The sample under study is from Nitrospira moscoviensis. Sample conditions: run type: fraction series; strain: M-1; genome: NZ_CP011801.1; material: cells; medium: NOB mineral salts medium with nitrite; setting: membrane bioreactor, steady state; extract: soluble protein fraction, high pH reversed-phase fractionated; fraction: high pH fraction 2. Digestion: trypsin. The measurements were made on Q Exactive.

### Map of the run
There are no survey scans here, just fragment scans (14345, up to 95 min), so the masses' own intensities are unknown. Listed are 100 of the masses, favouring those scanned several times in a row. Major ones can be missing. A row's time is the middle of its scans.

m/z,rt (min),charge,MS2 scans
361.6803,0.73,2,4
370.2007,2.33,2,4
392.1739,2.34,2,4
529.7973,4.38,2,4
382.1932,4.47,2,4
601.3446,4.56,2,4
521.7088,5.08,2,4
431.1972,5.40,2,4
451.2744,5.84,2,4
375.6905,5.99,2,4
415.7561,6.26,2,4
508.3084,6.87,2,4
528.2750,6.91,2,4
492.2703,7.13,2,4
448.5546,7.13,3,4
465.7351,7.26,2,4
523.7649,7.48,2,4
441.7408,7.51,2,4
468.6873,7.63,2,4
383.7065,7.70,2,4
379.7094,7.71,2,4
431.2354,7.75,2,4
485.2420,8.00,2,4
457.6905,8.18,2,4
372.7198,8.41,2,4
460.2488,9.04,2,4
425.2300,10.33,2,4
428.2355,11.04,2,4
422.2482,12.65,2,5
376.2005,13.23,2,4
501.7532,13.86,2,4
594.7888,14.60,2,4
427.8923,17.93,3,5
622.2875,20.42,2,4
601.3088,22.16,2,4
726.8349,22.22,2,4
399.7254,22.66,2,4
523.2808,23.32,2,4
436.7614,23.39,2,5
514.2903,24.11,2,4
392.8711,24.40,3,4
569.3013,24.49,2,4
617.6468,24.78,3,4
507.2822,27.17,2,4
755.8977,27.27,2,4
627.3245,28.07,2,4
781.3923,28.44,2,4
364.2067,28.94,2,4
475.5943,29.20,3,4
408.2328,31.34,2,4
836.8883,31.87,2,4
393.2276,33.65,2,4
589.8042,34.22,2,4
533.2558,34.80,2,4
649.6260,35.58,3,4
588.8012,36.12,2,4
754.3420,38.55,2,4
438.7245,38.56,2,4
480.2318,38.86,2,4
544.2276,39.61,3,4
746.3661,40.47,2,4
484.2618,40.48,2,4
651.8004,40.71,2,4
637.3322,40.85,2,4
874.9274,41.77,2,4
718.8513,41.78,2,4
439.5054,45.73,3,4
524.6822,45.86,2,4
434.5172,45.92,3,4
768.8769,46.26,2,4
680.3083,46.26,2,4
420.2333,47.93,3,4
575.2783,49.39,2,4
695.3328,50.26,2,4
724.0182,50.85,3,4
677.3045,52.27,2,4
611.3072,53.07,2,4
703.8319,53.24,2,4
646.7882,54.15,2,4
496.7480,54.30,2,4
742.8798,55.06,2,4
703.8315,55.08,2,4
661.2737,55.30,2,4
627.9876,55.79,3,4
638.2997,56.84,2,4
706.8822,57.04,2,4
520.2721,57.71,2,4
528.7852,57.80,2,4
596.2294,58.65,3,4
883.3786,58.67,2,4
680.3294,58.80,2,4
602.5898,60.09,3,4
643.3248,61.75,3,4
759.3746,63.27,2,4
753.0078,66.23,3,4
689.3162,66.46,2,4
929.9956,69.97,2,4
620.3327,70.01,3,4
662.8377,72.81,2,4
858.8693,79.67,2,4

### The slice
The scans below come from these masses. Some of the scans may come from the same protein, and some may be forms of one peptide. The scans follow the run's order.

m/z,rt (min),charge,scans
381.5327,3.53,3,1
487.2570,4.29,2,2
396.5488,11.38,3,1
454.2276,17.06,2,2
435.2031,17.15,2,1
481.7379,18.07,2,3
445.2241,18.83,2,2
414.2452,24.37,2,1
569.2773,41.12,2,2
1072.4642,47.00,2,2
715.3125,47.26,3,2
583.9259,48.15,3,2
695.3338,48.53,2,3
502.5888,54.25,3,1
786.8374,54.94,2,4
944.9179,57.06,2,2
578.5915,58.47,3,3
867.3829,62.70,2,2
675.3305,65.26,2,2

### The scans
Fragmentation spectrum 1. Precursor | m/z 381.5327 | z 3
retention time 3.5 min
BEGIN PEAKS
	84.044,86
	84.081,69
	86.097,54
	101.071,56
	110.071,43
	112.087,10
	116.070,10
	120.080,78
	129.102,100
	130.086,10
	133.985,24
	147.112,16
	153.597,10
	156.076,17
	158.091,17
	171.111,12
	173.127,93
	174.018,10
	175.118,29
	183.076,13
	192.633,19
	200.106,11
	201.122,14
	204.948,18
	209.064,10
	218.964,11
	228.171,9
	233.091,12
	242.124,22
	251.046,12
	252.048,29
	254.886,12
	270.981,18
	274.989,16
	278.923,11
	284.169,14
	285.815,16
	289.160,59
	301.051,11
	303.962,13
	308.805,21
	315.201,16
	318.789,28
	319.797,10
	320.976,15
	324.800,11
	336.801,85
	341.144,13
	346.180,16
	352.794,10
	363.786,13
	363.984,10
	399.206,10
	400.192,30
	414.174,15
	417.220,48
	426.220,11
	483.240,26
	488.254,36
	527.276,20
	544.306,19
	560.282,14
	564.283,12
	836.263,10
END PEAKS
Best candidate: KVSPDQAQGGR (prob. 99%)
Source protein: Putative Nitrite oxidoreductase, alpha subunit (NITMOv2_4538, A0A0K2GJY5)
Identified fragments: 84.044: imm. Q-17, 84.081: imm. K-17, 101.071: imm. Q, 112.087: imm. R-17, 158.091: y1-17, 175.118: y1, 228.171: b2, 289.160: y3, 315.201: b3, 399.206: y4-18, 400.192: y4-17, 417.220: y4, 488.254: y5, 527.276: b5

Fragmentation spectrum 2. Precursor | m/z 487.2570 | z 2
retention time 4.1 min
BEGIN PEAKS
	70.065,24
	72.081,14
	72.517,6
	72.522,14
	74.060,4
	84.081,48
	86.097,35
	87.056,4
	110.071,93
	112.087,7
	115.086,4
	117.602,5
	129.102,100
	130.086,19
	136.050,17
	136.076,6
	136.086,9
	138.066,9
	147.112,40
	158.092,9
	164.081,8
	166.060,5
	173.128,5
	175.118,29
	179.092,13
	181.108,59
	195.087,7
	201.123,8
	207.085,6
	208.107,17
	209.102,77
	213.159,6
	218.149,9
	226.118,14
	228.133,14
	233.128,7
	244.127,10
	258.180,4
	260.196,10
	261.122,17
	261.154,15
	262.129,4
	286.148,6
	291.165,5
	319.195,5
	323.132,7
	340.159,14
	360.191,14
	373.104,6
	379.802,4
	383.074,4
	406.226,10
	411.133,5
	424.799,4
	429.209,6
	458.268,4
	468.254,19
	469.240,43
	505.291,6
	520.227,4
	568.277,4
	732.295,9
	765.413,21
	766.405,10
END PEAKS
Best candidate: HAPYVSTAK (prob. 99%)
Source protein: Putative Nitrite oxidoreductase, alpha subunit (NITMOv2_4538, A0A0K2GJY5)
Identified fragments: 70.065: imm. P, 72.081: imm. V, 74.060: imm. T, 84.081: imm. K-17, 110.071: imm. H, 129.102: y1-18, 130.086: y1-17, 136.076: imm. Y, 147.112: y1, 181.108: a2, 201.123: y2-17, 209.102: b2, 218.149: y2, 319.195: y3, 360.191: int. PYV, 406.226: y4, 505.291: y5, 568.277: b5, 765.413: y7

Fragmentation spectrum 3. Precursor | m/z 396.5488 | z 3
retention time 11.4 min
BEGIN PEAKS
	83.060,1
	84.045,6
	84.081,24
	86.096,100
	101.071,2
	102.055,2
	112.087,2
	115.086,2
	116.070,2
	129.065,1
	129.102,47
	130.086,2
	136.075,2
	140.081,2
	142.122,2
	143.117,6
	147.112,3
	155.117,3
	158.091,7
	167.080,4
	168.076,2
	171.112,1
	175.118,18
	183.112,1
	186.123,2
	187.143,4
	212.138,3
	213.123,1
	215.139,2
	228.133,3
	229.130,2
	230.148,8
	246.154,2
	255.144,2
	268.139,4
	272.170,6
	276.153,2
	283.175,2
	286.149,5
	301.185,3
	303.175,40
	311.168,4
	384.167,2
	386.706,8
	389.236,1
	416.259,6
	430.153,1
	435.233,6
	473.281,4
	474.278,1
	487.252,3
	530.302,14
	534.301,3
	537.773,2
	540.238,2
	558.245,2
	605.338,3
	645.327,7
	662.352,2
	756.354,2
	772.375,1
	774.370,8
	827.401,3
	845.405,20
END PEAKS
Best candidate: ITKAEDGGIGAR (prob. 99%)
Source protein: Putative Nitrite oxidoreductase, alpha subunit (NITMOv2_4538, A0A0K2GJY5)
Identified fragments: 84.045: imm. E-18, 84.081: imm. K-17, 86.096: imm. L/I, 101.071: int. GA-28, 102.055: imm. E, 112.087: imm. R-17, 129.065: int. GA, 143.117: int. GI-28, 158.091: y1-17, 171.112: int. GI, 175.118: y1, 187.143: a2, 212.138: int. TK-18, 215.139: b2, 228.133: int. GGI, 229.130: y2-17, 230.148: int. TK, 246.154: y2, 283.175: int. TKA-18, 286.149: y3-17, 301.185: int. TKA, 303.175: y3, 416.259: y4, 473.281: y5, 487.252: y10^2, 530.302: y6, 537.773: y11^2, 645.327: y7, 756.354: y8-18, 772.375: b8, 774.370: y8, 827.401: y9-18, 845.405: y9

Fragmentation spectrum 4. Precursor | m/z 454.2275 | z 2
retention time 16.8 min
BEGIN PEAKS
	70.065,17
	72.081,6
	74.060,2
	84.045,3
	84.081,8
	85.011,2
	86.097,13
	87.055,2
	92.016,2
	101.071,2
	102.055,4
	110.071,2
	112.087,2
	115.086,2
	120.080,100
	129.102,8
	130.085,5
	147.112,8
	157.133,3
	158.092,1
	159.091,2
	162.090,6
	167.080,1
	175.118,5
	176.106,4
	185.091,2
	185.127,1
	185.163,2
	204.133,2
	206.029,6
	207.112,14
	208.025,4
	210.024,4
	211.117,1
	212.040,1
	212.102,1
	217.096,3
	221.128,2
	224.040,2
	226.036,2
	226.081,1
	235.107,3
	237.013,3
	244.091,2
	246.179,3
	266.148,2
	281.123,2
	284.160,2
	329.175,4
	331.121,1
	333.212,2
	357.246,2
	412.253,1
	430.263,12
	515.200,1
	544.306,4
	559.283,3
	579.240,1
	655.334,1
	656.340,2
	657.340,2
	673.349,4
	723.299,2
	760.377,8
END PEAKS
Best candidate: FSENPSVK (prob. 99%)
Source protein: Putative Peptidase S49, signal peptide peptidase SppA (NITMOv2_0360, A0A0K2G741)
Identified fragments: 70.065: imm. P, 72.081: imm. V, 84.045: imm. E-18, 84.081: imm. K-17, 87.055: imm. N, 102.055: imm. E, 120.080: imm. F, 129.102: y1-18, 130.085: y1-17, 147.112: y1, 167.080: int. PS-18, 185.091: int. PS, 207.112: a2, 212.102: int. NP, 217.096: b2-18, 226.081: int. EN-18, 235.107: b2, 244.091: int. EN, 246.179: y2, 266.148: int. PSV-18, 284.160: int. PSV, 331.121: int. SEN, 333.212: y3, 412.253: y4-18, 430.263: y4, 544.306: y5, 655.334: y6-18, 673.349: y6, 760.377: y7

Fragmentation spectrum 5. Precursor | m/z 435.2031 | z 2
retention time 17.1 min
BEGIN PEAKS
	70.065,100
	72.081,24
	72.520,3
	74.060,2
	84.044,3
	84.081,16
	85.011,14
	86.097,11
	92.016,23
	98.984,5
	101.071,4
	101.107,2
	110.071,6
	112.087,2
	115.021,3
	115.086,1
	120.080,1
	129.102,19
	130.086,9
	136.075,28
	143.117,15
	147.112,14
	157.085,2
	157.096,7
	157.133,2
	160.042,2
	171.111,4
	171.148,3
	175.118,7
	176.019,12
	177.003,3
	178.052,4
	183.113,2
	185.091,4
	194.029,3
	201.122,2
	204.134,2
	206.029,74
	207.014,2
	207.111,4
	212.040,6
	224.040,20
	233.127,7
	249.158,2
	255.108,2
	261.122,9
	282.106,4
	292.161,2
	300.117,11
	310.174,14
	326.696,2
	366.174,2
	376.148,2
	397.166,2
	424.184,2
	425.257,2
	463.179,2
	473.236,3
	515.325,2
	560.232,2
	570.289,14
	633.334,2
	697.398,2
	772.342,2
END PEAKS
Best candidate: PSDPYYK (prob. 99%)
Source protein: Putative Nitrite oxidoreductase, alpha subunit (NITMOv2_4538, A0A0K2GJY5)
Identified fragments: 70.065: imm. P, 84.081: imm. K-17, 101.107: imm. K, 129.102: y1-18, 130.086: y1-17, 136.075: imm. Y, 147.112: y1, 157.096: a2, 185.091: b2, 282.106: b3-18, 292.161: y2-18, 300.117: b3, 310.174: y2, 376.148: int. DPY, 397.166: b4, 424.184: int. PYY, 463.179: int. SDPY, 473.236: y3, 560.232: b5, 570.289: y4, 772.342: y6

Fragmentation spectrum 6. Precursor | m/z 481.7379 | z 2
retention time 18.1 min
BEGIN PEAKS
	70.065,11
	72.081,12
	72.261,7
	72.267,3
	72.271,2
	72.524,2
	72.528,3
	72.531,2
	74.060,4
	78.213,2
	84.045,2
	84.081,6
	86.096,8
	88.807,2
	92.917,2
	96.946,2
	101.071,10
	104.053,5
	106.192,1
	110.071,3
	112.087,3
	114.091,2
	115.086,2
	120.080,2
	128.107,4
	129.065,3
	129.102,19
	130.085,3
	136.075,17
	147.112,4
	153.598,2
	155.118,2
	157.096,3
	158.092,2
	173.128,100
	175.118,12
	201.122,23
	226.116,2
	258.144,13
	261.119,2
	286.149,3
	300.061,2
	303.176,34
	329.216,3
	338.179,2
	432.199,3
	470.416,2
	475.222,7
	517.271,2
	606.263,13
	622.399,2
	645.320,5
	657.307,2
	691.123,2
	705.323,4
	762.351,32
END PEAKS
Best candidate: TVGVMGDQR (prob. 99%)
Source protein: GMP synthase [glutamine-hydrolyzing] (guaA, A0A0K2GB03)
Identified fragments: 72.081: imm. V, 74.060: a1, 84.045: imm. Q-17, 101.071: imm. Q, 104.053: imm. M, 112.087: imm. R-17, 129.102: int. VG-28, 157.096: int. VG, 158.092: y1-17, 173.128: a2, 175.118: y1, 201.122: b2, 258.144: b3, 286.149: y2-17, 303.176: y2, 475.222: y4, 606.263: y5, 705.323: y6, 762.351: y7

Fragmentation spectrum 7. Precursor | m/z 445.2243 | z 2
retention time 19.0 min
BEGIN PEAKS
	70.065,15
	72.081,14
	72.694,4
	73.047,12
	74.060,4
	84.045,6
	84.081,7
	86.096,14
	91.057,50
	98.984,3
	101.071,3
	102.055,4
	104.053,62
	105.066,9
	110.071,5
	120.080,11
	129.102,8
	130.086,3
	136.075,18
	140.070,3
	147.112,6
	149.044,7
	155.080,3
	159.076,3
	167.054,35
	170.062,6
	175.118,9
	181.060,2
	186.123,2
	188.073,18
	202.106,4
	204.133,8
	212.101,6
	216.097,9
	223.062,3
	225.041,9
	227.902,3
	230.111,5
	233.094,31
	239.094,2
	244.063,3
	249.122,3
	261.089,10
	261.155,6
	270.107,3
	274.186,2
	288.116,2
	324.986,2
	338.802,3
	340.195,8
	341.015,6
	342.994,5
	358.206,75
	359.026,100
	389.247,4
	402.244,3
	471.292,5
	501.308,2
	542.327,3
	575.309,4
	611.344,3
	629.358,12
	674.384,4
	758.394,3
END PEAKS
Best candidate: MESALPGGK (prob. 99%)
Source protein: EfeO-type cupredoxin-like domain-containing protein (NITMOv2_3898, A0A0K2GH47)
Identified fragments: 70.065: imm. P, 84.045: imm. E-18, 84.081: imm. K-17, 86.096: imm. L/I, 102.055: imm. E, 104.053: imm. M, 129.102: y1-18, 130.086: y1-17, 147.112: y1, 186.123: y2-18, 204.133: y2, 212.101: int. PGG, 233.094: a2, 261.089: b2, 261.155: y3, 270.107: int. ESA-18, 288.116: int. ESA, 340.195: y4-18, 358.206: y4, 471.292: y5, 542.327: y6, 611.344: y7-18, 629.358: y7, 758.394: y8

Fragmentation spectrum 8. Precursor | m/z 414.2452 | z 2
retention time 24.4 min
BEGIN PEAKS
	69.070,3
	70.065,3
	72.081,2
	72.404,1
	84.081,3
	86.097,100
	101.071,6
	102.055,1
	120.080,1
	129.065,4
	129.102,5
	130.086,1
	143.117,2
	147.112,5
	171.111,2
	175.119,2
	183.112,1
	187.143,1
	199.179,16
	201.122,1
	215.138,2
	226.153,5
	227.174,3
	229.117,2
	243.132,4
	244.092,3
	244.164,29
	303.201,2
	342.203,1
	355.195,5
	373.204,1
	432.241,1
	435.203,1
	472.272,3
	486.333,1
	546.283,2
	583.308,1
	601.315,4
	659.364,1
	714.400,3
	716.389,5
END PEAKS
Best candidate: ILEVEPK (prob. 99%)
Source protein: Fructose-1,6-bisphosphatase class 1 (fbp, A0A0K2GFZ5)
Identified fragments: 70.065: imm. P, 72.081: imm. V, 84.081: imm. K-17, 86.097: imm. L/I, 102.055: imm. E, 129.102: y1-18, 130.086: y1-17, 147.112: y1, 199.179: a2, 201.122: int. EV-28, 215.138: int. LE-28, 226.153: y2-18, 227.174: b2, 229.117: int. EV, 243.132: int. LE, 244.164: y2, 355.195: y3-18, 373.204: y3, 472.272: y4, 583.308: y5-18, 601.315: y5, 714.400: y6

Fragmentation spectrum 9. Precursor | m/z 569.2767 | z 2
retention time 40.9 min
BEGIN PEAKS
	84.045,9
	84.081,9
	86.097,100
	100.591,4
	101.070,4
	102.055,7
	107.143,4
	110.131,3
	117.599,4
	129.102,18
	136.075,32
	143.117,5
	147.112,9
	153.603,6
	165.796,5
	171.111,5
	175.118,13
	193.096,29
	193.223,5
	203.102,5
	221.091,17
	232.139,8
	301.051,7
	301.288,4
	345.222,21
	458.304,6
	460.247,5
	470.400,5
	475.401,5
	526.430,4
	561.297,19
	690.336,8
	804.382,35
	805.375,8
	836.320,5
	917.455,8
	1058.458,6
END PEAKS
Best candidate: GYINETDLGR (prob. 99%)
Source protein: Uncharacterized protein (NITMOv2_3852, A0A0K2GH24)
Identified fragments: 84.045: imm. E-18, 86.097: imm. L/I, 102.055: imm. E, 136.075: imm. Y, 143.117: int. LG-28, 171.111: int. LG, 175.118: y1, 193.096: a2, 221.091: b2, 232.139: y2, 345.222: y3, 460.247: y4, 561.297: y5, 690.336: y6, 804.382: y7, 917.455: y8

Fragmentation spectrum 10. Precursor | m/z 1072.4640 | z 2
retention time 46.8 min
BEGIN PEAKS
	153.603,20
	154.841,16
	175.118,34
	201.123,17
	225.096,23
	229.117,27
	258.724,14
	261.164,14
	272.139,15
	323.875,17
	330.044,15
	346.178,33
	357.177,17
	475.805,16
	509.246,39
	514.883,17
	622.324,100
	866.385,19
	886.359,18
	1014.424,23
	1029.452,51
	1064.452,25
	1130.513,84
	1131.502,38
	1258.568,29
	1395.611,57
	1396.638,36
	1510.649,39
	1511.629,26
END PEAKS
Best candidate: VEQNYDHQTYEDLYGNR (prob. 99%)
Source protein: Putative Nitrite oxidoreductase, alpha subunit (NITMOv2_4538, A0A0K2GJY5)
Identified fragments: 175.118: y1, 201.123: a2, 229.117: b2, 272.139: y2-17, 346.178: y3, 357.177: b3, 509.246: y4, 622.324: y5, 866.385: y7, 886.359: b7, 1014.424: b8, 1029.452: y8, 1130.513: y9, 1258.568: y10, 1395.611: y11, 1510.649: y12

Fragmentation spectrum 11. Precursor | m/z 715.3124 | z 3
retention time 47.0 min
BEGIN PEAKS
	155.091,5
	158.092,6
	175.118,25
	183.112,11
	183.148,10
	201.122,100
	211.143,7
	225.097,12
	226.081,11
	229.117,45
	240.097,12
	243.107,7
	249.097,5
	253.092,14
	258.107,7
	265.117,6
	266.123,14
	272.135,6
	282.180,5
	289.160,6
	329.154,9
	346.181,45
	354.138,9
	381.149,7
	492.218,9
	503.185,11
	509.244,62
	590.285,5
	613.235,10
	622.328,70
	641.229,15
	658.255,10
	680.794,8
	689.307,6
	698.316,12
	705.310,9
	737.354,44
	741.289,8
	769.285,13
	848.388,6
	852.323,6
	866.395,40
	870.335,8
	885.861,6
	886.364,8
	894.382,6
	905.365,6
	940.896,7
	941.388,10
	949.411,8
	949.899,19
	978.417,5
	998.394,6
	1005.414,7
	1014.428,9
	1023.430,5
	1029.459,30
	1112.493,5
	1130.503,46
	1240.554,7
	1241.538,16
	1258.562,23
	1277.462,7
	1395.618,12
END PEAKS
The same neutral mass as scan 10, at another charge and at about the same time. The peaks in common include that scan's y3, y4, y5, y7, y8, y9, y10 and y11.
Best candidate: VEQNYDHQTYEDLYGNR (prob. 99%)
Source protein: Putative Nitrite oxidoreductase, alpha subunit (NITMOv2_4538, A0A0K2GJY5)
Identified fragments: 158.092: y1-17, 175.118: y1, 201.122: a2, 225.097: int. DH-28, 229.117: b2, 240.097: int. EQ-18, 243.107: int. QN, 253.092: int. DH, 258.107: int. EQ, 265.117: int. TY, 266.123: int. HQ, 272.135: y2-17, 289.160: y2, 329.154: y3-17, 346.181: y3, 381.149: int. DHQ, 492.218: y4-17, 509.244: y4, 622.328: y5, 689.307: y11-18^2, 698.316: y11^2, 737.354: y6, 848.388: y7-18, 866.395: y7, 885.861: y14-17^2, 886.364: b7, 894.382: y14^2, 949.411: y15-18^2, 949.899: y15-17^2, 1014.428: b8, 1029.459: y8, 1112.493: y9-18, 1130.503: y9, 1240.554: y10-18, 1241.538: y10-17, 1258.562: y10, 1395.618: y11

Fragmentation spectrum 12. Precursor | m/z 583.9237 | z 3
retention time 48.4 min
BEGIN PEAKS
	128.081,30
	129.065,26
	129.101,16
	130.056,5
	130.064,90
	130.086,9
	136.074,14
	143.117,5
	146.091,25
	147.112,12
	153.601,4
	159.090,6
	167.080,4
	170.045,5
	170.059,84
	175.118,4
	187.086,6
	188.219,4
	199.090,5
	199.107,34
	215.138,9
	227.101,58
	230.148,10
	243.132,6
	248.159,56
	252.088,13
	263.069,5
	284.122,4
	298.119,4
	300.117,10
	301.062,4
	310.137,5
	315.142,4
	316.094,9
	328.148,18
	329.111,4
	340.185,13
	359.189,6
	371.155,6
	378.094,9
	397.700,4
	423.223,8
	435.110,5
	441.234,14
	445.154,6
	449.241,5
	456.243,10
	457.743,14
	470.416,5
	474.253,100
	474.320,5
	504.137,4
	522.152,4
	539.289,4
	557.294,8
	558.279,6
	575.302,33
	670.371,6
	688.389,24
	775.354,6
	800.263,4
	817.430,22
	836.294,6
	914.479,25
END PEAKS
Best candidate: QWM(+15.99)DDGSPELTPETK (prob. 99%)
Source protein: Putative Nitrite oxidoreductase, alpha subunit (NITMOv2_4538, A0A0K2GJY5)
Identified fragments: 129.101: y1-18, 130.086: y1-17, 147.112: y1, 159.090: imm. W, 230.148: y2-18, 248.159: y2, 298.119: b2-17, 310.137: int. TPE-18, 315.142: b2, 328.148: int. TPE, 340.185: int. PEL, 359.189: y3-18, 371.155: int. GSPE, 378.094: int. M(+15.99)DD, 441.234: int. PELT, 445.154: b3-17, 456.243: y4-18, 457.743: y8^2, 474.253: y4, 557.294: y5-18, 558.279: y5-17, 575.302: y5, 670.371: y6-18, 688.389: y6, 817.430: y7, 836.294: b7, 914.479: y8

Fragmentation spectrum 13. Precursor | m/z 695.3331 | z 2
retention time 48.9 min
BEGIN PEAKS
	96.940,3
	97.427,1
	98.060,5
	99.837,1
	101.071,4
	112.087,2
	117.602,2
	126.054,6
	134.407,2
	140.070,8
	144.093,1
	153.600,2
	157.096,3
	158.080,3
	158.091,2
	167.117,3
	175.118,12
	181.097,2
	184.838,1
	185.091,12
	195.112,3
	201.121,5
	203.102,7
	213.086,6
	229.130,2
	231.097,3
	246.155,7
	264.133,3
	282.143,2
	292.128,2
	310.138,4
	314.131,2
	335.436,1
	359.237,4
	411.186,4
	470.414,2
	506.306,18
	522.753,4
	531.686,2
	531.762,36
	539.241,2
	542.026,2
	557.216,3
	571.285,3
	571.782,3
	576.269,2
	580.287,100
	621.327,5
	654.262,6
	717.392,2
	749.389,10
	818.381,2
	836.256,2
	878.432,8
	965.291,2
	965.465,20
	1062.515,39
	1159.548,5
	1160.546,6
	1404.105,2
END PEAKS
Best candidate: ETPPSEQDFLAR (prob. 99%)
Source protein: Fructose-1,6-bisphosphatase class 1 (fbp, A0A0K2GFZ5)
Identified fragments: 101.071: imm. Q, 112.087: imm. R-17, 157.096: int. PS-28, 158.091: y1-17, 167.117: int. PP-28, 175.118: y1, 185.091: int. PS, 195.112: int. PP, 203.102: a2, 213.086: b2-18, 229.130: y2-17, 231.097: b2, 246.155: y2, 264.133: int. PPS-18, 282.143: int. PPS, 310.138: b3-18, 314.131: int. PSE, 359.237: y3, 411.186: int. PPSE, 506.306: y4, 522.753: y9-18^2, 531.762: y9^2, 539.241: int. PPSEQ, 557.216: int. PSEQD, 571.285: y10-18^2, 571.782: y10-18^2 13C, 580.287: y10^2, 621.327: y5, 749.389: y6, 878.432: y7, 965.465: y8, 1062.515: y9

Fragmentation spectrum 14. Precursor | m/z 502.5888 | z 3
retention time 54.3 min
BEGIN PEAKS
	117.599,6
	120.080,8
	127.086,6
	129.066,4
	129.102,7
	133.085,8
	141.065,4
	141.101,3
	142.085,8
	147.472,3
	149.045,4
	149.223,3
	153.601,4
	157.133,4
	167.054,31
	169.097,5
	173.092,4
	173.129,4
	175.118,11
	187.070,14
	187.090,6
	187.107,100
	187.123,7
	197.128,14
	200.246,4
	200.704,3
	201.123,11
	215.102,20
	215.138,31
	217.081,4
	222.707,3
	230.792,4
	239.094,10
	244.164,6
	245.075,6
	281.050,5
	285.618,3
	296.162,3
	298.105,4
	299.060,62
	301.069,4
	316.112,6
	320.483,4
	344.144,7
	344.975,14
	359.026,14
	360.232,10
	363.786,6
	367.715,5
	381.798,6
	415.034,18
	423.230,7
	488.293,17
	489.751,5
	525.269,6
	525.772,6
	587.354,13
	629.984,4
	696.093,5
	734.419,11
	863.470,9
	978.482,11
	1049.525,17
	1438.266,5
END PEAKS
Best candidate: DVEIADEFVQGKR (prob. 99%)
Source protein: Fructose-1,6-bisphosphatase class 1 (fbp, A0A0K2GFZ5)
Identified fragments: 120.080: imm. F, 175.118: y1, 187.107: a2, 215.102: b2, 316.112: int. ADE, 344.144: b3, 360.232: y3, 367.715: y6^2, 423.230: y7-18^2, 488.293: y4, 489.751: y8^2, 525.269: y9^2, 525.772: y9^2 13C, 587.354: y5, 734.419: y6, 863.470: y7, 978.482: y8, 1049.525: y9

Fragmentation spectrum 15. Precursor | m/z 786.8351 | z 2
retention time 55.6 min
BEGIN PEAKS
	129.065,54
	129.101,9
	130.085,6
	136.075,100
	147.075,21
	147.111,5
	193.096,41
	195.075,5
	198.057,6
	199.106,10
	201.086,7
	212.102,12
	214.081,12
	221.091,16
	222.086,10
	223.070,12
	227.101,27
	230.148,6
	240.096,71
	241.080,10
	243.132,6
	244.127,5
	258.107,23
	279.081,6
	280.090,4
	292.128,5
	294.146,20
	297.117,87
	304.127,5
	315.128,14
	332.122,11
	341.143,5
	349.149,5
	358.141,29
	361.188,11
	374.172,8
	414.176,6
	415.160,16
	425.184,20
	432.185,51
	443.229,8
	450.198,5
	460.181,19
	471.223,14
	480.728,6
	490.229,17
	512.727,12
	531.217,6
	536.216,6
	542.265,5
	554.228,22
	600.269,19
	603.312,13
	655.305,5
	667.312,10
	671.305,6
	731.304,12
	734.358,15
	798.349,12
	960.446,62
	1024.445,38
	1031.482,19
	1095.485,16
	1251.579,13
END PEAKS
Best candidate: EQGYAPEMIEMM(+15.99)K (prob. 95%)
Source protein: Putative Nitrite oxidoreductase, alpha subunit (NITMOv2_4538, A0A0K2GJY5)
Identified fragments: 129.101: y1-18, 130.085: y1-17, 136.075: imm. Y, 147.111: y1, 193.096: int. GY-28, 199.106: int. PE-28, 221.091: int. GY, 227.101: int. PE, 230.148: y2-64, 240.096: b2-18, 241.080: b2-17, 243.132: int. IE, 258.107: b2, 279.081: int. MM(+15.99), 292.128: int. GYA, 294.146: y2, 297.117: b3-18, 315.128: b3, 349.149: int. QGY, 358.141: int. PEM, 361.188: y3-64, 374.172: int. EMI, 425.184: y3, 460.181: b4-18, 471.223: int. PEMI, 480.728: y8-64^2, 490.229: y4-64, 512.727: y8^2, 531.217: b5-18, 536.216: y4-18, 554.228: y4, 600.269: int. PEMIE, 603.312: y5-64, 667.312: y5, 731.304: int. PEMIEM, 798.349: y6, 960.446: y8-64, 1024.445: y8, 1031.482: y9-64, 1095.485: y9

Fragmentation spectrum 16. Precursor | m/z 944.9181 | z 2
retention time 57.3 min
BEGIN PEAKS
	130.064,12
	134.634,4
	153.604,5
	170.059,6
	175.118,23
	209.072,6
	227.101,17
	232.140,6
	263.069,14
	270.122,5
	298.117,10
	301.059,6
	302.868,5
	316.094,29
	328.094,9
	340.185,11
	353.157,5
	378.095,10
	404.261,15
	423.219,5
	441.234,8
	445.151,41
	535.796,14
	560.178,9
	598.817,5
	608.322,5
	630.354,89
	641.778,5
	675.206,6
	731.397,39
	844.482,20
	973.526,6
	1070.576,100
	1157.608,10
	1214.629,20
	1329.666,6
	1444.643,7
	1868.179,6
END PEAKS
Best candidate: (-17.03)-QWM(+15.99)DDGSPELTPETKR (prob. 99%)
Source protein: Putative Nitrite oxidoreductase, alpha subunit (NITMOv2_4538, A0A0K2GJY5)
Identified fragments: 175.118: y1, 227.101: int. PE, 263.069: int. M(+15.99)D, 270.122: a2, 298.117: b2, 340.185: int. PEL, 378.095: int. M(+15.99)DD, 404.261: y3, 441.234: int. PELT, 445.151: b3, 535.796: y9^2, 560.178: b4, 598.817: y11-18^2, 630.354: y5, 675.206: b5, 731.397: y6, 844.482: y7, 973.526: y8, 1070.576: y9, 1157.608: y10, 1214.629: y11, 1329.666: y12

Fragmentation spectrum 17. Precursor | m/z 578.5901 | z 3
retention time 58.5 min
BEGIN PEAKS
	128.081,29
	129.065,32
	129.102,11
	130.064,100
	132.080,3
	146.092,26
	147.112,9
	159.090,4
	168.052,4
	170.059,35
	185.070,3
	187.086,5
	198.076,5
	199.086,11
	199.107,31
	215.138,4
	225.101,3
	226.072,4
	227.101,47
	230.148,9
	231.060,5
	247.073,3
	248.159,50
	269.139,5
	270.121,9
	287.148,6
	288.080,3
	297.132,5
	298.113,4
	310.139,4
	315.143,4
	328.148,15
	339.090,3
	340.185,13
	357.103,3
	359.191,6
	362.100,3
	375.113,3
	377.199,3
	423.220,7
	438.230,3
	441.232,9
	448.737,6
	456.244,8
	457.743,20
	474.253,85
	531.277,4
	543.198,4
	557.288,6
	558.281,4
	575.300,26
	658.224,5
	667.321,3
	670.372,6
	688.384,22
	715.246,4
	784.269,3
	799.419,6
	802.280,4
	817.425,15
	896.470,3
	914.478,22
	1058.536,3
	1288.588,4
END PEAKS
Compared with scan 12, the neutral mass is about 16.00 Da lighter. The peaks in common include that scan's y1, y2, y4, y5, y6, y7, y8 and y8^2.
Best candidate: QWMDDGSPELTPETK (prob. 99%)
Source protein: Putative Nitrite oxidoreductase, alpha subunit (NITMOv2_4538, A0A0K2GJY5)
Identified fragments: 129.102: y1-18, 147.112: y1, 159.090: imm. W, 199.107: int. TP, 215.138: int. LT, 227.101: int. PE, 230.148: y2-18, 231.060: int. DD, 247.073: int. MD, 248.159: y2, 287.148: a2, 288.080: int. DDG, 297.132: b2-18, 298.113: b2-17, 310.139: int. TPE-18, 315.143: b2, 328.148: int. TPE, 340.185: int. PEL, 359.191: y3-18, 362.100: int. MDD, 375.113: int. DDGS, 377.199: y3, 441.232: int. PELT, 448.737: y8-18^2, 456.244: y4-18, 457.743: y8^2, 474.253: y4, 543.198: b4-18, 557.288: y5-18, 575.300: y5, 658.224: b5-18, 667.321: int. PELTPE, 670.372: y6-18, 688.384: y6, 715.246: b6-18, 799.419: y7-18, 802.280: b7-18, 817.425: y7, 896.470: y8-18, 914.478: y8, 1058.536: y10, 1288.588: y12

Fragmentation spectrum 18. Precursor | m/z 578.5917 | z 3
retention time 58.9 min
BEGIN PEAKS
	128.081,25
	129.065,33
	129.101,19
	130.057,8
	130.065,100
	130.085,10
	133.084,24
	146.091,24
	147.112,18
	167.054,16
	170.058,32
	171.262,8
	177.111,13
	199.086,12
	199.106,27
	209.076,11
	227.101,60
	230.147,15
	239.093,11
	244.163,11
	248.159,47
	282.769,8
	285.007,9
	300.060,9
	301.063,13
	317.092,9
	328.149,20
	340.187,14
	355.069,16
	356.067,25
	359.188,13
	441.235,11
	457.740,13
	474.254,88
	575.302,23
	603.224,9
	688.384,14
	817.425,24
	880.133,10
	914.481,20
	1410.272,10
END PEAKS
The same precursor as scan 17 and at about the same time. The peaks in common include that scan's y1, y2, y4, y5, y6, y7, y8 and y8^2.
Best candidate: QWMDDGSPELTPETK (prob. 99%)
Source protein: Putative Nitrite oxidoreductase, alpha subunit (NITMOv2_4538, A0A0K2GJY5)
Identified fragments: 129.101: y1-18, 130.085: y1-17, 147.112: y1, 230.147: y2-18, 248.159: y2, 328.149: int. TPE, 340.187: int. PEL, 359.188: y3-18, 441.235: int. PELT, 457.740: y8^2, 474.254: y4, 575.302: y5, 688.384: y6, 817.425: y7, 914.481: y8

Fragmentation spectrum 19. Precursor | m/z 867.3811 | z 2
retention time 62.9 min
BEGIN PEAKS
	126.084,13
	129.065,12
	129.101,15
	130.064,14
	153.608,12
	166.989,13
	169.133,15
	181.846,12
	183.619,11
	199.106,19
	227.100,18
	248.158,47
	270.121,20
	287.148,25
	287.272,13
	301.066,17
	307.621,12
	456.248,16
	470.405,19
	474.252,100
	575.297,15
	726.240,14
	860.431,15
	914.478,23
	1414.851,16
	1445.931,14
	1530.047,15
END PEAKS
Same neutral mass as scan 17, in a different charge state, but 4 min later. Recurring here: scan 17's y2, y4, y5 and y8.
Best candidate: QWMDDGSPELTPETK (prob. 90%)
Source protein: Putative Nitrite oxidoreductase, alpha subunit (NITMOv2_4538, A0A0K2GJY5)
Identified fragments: 129.101: y1-18, 199.106: int. TP, 248.158: y2, 287.148: a2, 456.248: y4-18, 474.252: y4, 575.297: y5, 914.478: y8

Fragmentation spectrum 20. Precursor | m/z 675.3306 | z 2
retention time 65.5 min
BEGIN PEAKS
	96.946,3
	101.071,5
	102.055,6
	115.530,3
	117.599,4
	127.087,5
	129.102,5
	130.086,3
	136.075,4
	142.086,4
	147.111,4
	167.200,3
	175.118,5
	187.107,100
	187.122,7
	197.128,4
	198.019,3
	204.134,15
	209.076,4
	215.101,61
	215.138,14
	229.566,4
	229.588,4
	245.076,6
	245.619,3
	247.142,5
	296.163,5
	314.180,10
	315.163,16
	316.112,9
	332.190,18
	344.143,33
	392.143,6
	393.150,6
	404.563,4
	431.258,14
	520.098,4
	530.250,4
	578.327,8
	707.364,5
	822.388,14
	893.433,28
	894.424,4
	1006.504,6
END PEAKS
Against scan 14, this peptide measures about 156.10 Da lighter. Recurring here: that scan's b2 and b3. Moved by the same mass: that scan's y3 to 204.134 (y2 here), y4 to 332.190 (y3 here), y5 to 431.258 (y4 here), y6 to 578.327 (y5 here), y7 to 707.364 (y6 here).
Best candidate: DVEIADEFVQGK (prob. 99%)
Source protein: Fructose-1,6-bisphosphatase class 1 (fbp, A0A0K2GFZ5)
Identified fragments: 101.071: imm. Q, 102.055: imm. E, 129.102: y1-18, 130.086: y1-17, 147.111: y1, 187.107: a2, 204.134: y2, 215.101: b2, 245.076: int. DE, 247.142: int. FV, 314.180: y3-18, 315.163: y3-17, 316.112: int. ADE, 332.190: y3, 344.143: b3, 392.143: int. DEF, 431.258: y4, 578.327: y5, 707.364: y6, 822.388: y7, 893.433: y8, 1006.504: y9

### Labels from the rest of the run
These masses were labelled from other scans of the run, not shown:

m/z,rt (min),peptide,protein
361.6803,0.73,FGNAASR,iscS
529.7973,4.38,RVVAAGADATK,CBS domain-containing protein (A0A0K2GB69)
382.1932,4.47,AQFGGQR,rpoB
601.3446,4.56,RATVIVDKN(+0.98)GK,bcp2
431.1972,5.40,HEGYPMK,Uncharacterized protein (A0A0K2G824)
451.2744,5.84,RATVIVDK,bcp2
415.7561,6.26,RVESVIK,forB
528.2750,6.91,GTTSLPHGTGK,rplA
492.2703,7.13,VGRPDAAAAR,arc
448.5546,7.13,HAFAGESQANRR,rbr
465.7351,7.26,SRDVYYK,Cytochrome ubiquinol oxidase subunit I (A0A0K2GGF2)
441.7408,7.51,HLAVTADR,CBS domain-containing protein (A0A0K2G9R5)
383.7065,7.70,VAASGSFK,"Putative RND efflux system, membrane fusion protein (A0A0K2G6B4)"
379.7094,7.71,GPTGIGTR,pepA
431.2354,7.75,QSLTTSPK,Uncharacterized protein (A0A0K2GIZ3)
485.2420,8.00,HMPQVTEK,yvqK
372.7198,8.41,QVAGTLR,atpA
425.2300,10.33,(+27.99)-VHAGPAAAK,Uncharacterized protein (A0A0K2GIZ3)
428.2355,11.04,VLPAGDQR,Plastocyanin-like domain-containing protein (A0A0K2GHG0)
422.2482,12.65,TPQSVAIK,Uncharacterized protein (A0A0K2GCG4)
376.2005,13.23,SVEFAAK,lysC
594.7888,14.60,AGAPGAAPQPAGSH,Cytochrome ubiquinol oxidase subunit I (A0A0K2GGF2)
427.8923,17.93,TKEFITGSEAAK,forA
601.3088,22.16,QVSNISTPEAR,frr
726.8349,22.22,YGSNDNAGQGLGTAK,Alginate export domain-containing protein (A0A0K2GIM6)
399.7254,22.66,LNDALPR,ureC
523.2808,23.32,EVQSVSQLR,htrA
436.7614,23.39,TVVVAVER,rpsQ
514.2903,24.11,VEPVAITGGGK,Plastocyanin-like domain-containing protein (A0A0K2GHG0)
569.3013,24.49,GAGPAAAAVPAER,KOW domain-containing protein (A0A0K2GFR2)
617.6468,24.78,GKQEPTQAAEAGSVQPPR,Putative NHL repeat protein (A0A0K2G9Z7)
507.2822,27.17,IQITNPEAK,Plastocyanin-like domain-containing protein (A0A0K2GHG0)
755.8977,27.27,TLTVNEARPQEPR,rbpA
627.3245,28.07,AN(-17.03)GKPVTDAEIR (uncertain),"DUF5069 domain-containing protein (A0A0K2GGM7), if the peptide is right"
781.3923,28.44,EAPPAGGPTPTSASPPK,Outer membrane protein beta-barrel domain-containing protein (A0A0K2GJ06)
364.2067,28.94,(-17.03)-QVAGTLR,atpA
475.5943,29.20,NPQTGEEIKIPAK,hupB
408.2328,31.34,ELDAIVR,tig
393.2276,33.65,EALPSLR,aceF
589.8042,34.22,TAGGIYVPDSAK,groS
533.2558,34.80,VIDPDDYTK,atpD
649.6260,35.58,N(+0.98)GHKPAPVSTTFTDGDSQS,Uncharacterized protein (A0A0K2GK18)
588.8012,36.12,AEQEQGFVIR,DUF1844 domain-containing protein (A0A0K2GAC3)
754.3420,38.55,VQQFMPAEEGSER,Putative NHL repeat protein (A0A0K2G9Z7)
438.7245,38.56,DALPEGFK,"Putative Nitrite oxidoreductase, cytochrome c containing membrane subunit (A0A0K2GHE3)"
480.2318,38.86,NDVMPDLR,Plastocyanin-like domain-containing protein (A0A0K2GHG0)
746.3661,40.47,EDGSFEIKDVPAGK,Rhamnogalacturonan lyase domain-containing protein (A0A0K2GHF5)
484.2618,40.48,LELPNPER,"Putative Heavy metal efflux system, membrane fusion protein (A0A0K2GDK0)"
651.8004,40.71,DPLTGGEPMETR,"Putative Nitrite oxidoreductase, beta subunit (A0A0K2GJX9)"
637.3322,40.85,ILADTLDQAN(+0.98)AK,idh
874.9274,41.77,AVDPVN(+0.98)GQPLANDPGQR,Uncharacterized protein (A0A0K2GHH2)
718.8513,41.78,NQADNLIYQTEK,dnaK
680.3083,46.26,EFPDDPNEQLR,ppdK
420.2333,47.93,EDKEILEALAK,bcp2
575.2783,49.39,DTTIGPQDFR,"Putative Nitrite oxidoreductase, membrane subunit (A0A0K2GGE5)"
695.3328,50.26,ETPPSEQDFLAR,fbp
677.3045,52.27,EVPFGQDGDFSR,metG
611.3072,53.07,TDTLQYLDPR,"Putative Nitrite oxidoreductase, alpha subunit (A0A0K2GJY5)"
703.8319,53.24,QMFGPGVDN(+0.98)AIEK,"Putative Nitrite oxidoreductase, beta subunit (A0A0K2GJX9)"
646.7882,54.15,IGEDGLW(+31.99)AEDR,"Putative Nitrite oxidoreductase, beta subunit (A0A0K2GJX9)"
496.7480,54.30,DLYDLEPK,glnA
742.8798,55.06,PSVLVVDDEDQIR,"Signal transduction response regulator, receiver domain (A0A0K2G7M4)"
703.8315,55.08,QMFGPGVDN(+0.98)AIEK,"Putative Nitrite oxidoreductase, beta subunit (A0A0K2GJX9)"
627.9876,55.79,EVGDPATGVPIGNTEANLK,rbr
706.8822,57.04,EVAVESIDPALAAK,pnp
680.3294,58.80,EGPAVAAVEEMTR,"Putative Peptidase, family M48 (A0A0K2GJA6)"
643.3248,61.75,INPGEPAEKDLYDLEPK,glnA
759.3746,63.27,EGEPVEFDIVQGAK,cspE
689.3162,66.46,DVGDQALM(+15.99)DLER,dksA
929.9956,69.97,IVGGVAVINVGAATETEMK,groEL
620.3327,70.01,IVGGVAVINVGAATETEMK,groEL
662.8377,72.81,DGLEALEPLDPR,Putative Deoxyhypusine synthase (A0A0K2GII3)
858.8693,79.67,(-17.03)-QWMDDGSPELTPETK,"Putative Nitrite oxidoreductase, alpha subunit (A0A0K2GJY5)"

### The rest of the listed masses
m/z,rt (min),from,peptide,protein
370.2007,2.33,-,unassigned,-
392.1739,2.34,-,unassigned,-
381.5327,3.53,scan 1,KVSPDQAQGGR,"Putative Nitrite oxidoreductase, alpha subunit (A0A0K2GJY5)"
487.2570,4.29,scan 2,HAPYVSTAK,"Putative Nitrite oxidoreductase, alpha subunit (A0A0K2GJY5)"
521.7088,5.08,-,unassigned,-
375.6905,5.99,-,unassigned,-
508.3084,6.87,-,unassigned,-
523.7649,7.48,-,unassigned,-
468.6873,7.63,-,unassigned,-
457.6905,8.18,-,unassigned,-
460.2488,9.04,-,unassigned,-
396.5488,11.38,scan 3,ITKAEDGGIGAR,"Putative Nitrite oxidoreductase, alpha subunit (A0A0K2GJY5)"
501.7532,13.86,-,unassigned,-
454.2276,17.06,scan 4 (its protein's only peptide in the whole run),FSENPSVK,"Putative Peptidase S49, signal peptide peptidase SppA (A0A0K2G741) (rests on one peptide)"
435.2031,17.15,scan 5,PSDPYYK,"Putative Nitrite oxidoreductase, alpha subunit (A0A0K2GJY5)"
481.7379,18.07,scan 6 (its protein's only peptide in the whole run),TVGVMGDQR,guaA (rests on one peptide)
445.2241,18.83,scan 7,MESALPGGK,EfeO-type cupredoxin-like domain-containing protein (A0A0K2GH47)
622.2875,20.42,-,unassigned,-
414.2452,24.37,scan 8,ILEVEPK,fbp
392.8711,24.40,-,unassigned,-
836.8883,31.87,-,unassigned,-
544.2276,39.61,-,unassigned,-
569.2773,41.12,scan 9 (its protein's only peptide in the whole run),GYINETDLGR,Uncharacterized protein (A0A0K2GH24) (rests on one peptide)
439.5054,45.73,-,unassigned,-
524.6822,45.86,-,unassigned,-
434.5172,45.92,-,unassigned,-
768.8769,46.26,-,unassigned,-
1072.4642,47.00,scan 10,VEQNYDHQTYEDLYGNR,"Putative Nitrite oxidoreductase, alpha subunit (A0A0K2GJY5)"
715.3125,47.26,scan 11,VEQNYDHQTYEDLYGNR,"Putative Nitrite oxidoreductase, alpha subunit (A0A0K2GJY5)"
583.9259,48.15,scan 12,QWM(+15.99)DDGSPELTPETK,"Putative Nitrite oxidoreductase, alpha subunit (A0A0K2GJY5)"
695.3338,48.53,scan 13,ETPPSEQDFLAR,fbp
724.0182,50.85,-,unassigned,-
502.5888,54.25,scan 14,DVEIADEFVQGKR,fbp
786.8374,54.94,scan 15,EQGYAPEMIEMM(+15.99)K,"Putative Nitrite oxidoreductase, alpha subunit (A0A0K2GJY5)"
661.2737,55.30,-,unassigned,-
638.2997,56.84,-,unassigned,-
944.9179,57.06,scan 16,(-17.03)-QWM(+15.99)DDGSPELTPETKR,"Putative Nitrite oxidoreductase, alpha subunit (A0A0K2GJY5)"
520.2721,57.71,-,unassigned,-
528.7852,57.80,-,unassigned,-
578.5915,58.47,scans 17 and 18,QWMDDGSPELTPETK,"Putative Nitrite oxidoreductase, alpha subunit (A0A0K2GJY5)"
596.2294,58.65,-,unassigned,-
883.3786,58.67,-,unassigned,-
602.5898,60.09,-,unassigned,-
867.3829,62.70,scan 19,QWMDDGSPELTPETK,"Putative Nitrite oxidoreductase, alpha subunit (A0A0K2GJY5)"
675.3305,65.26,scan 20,DVEIADEFVQGK,fbp
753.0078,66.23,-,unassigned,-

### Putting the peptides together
- Scans 1, 2, 3, 5, 10, 11, 12, 15, 16, 17, 18 and 19: 8 peptides of Putative Nitrite oxidoreductase, alpha subunit (NITMOv2_4538, A0A0K2GJY5). These scans cover residues 89-105, 142-157, 203-215, 256-266, 987-993, 1016-1024 and 1102-1113 of its 1145 residues.
- Scans 8, 13, 14 and 20: 4 peptides of Fructose-1,6-bisphosphatase class 1 (fbp, A0A0K2GFZ5). These scans cover residues 133-144, 292-298 and 313-325 of its 325 residues.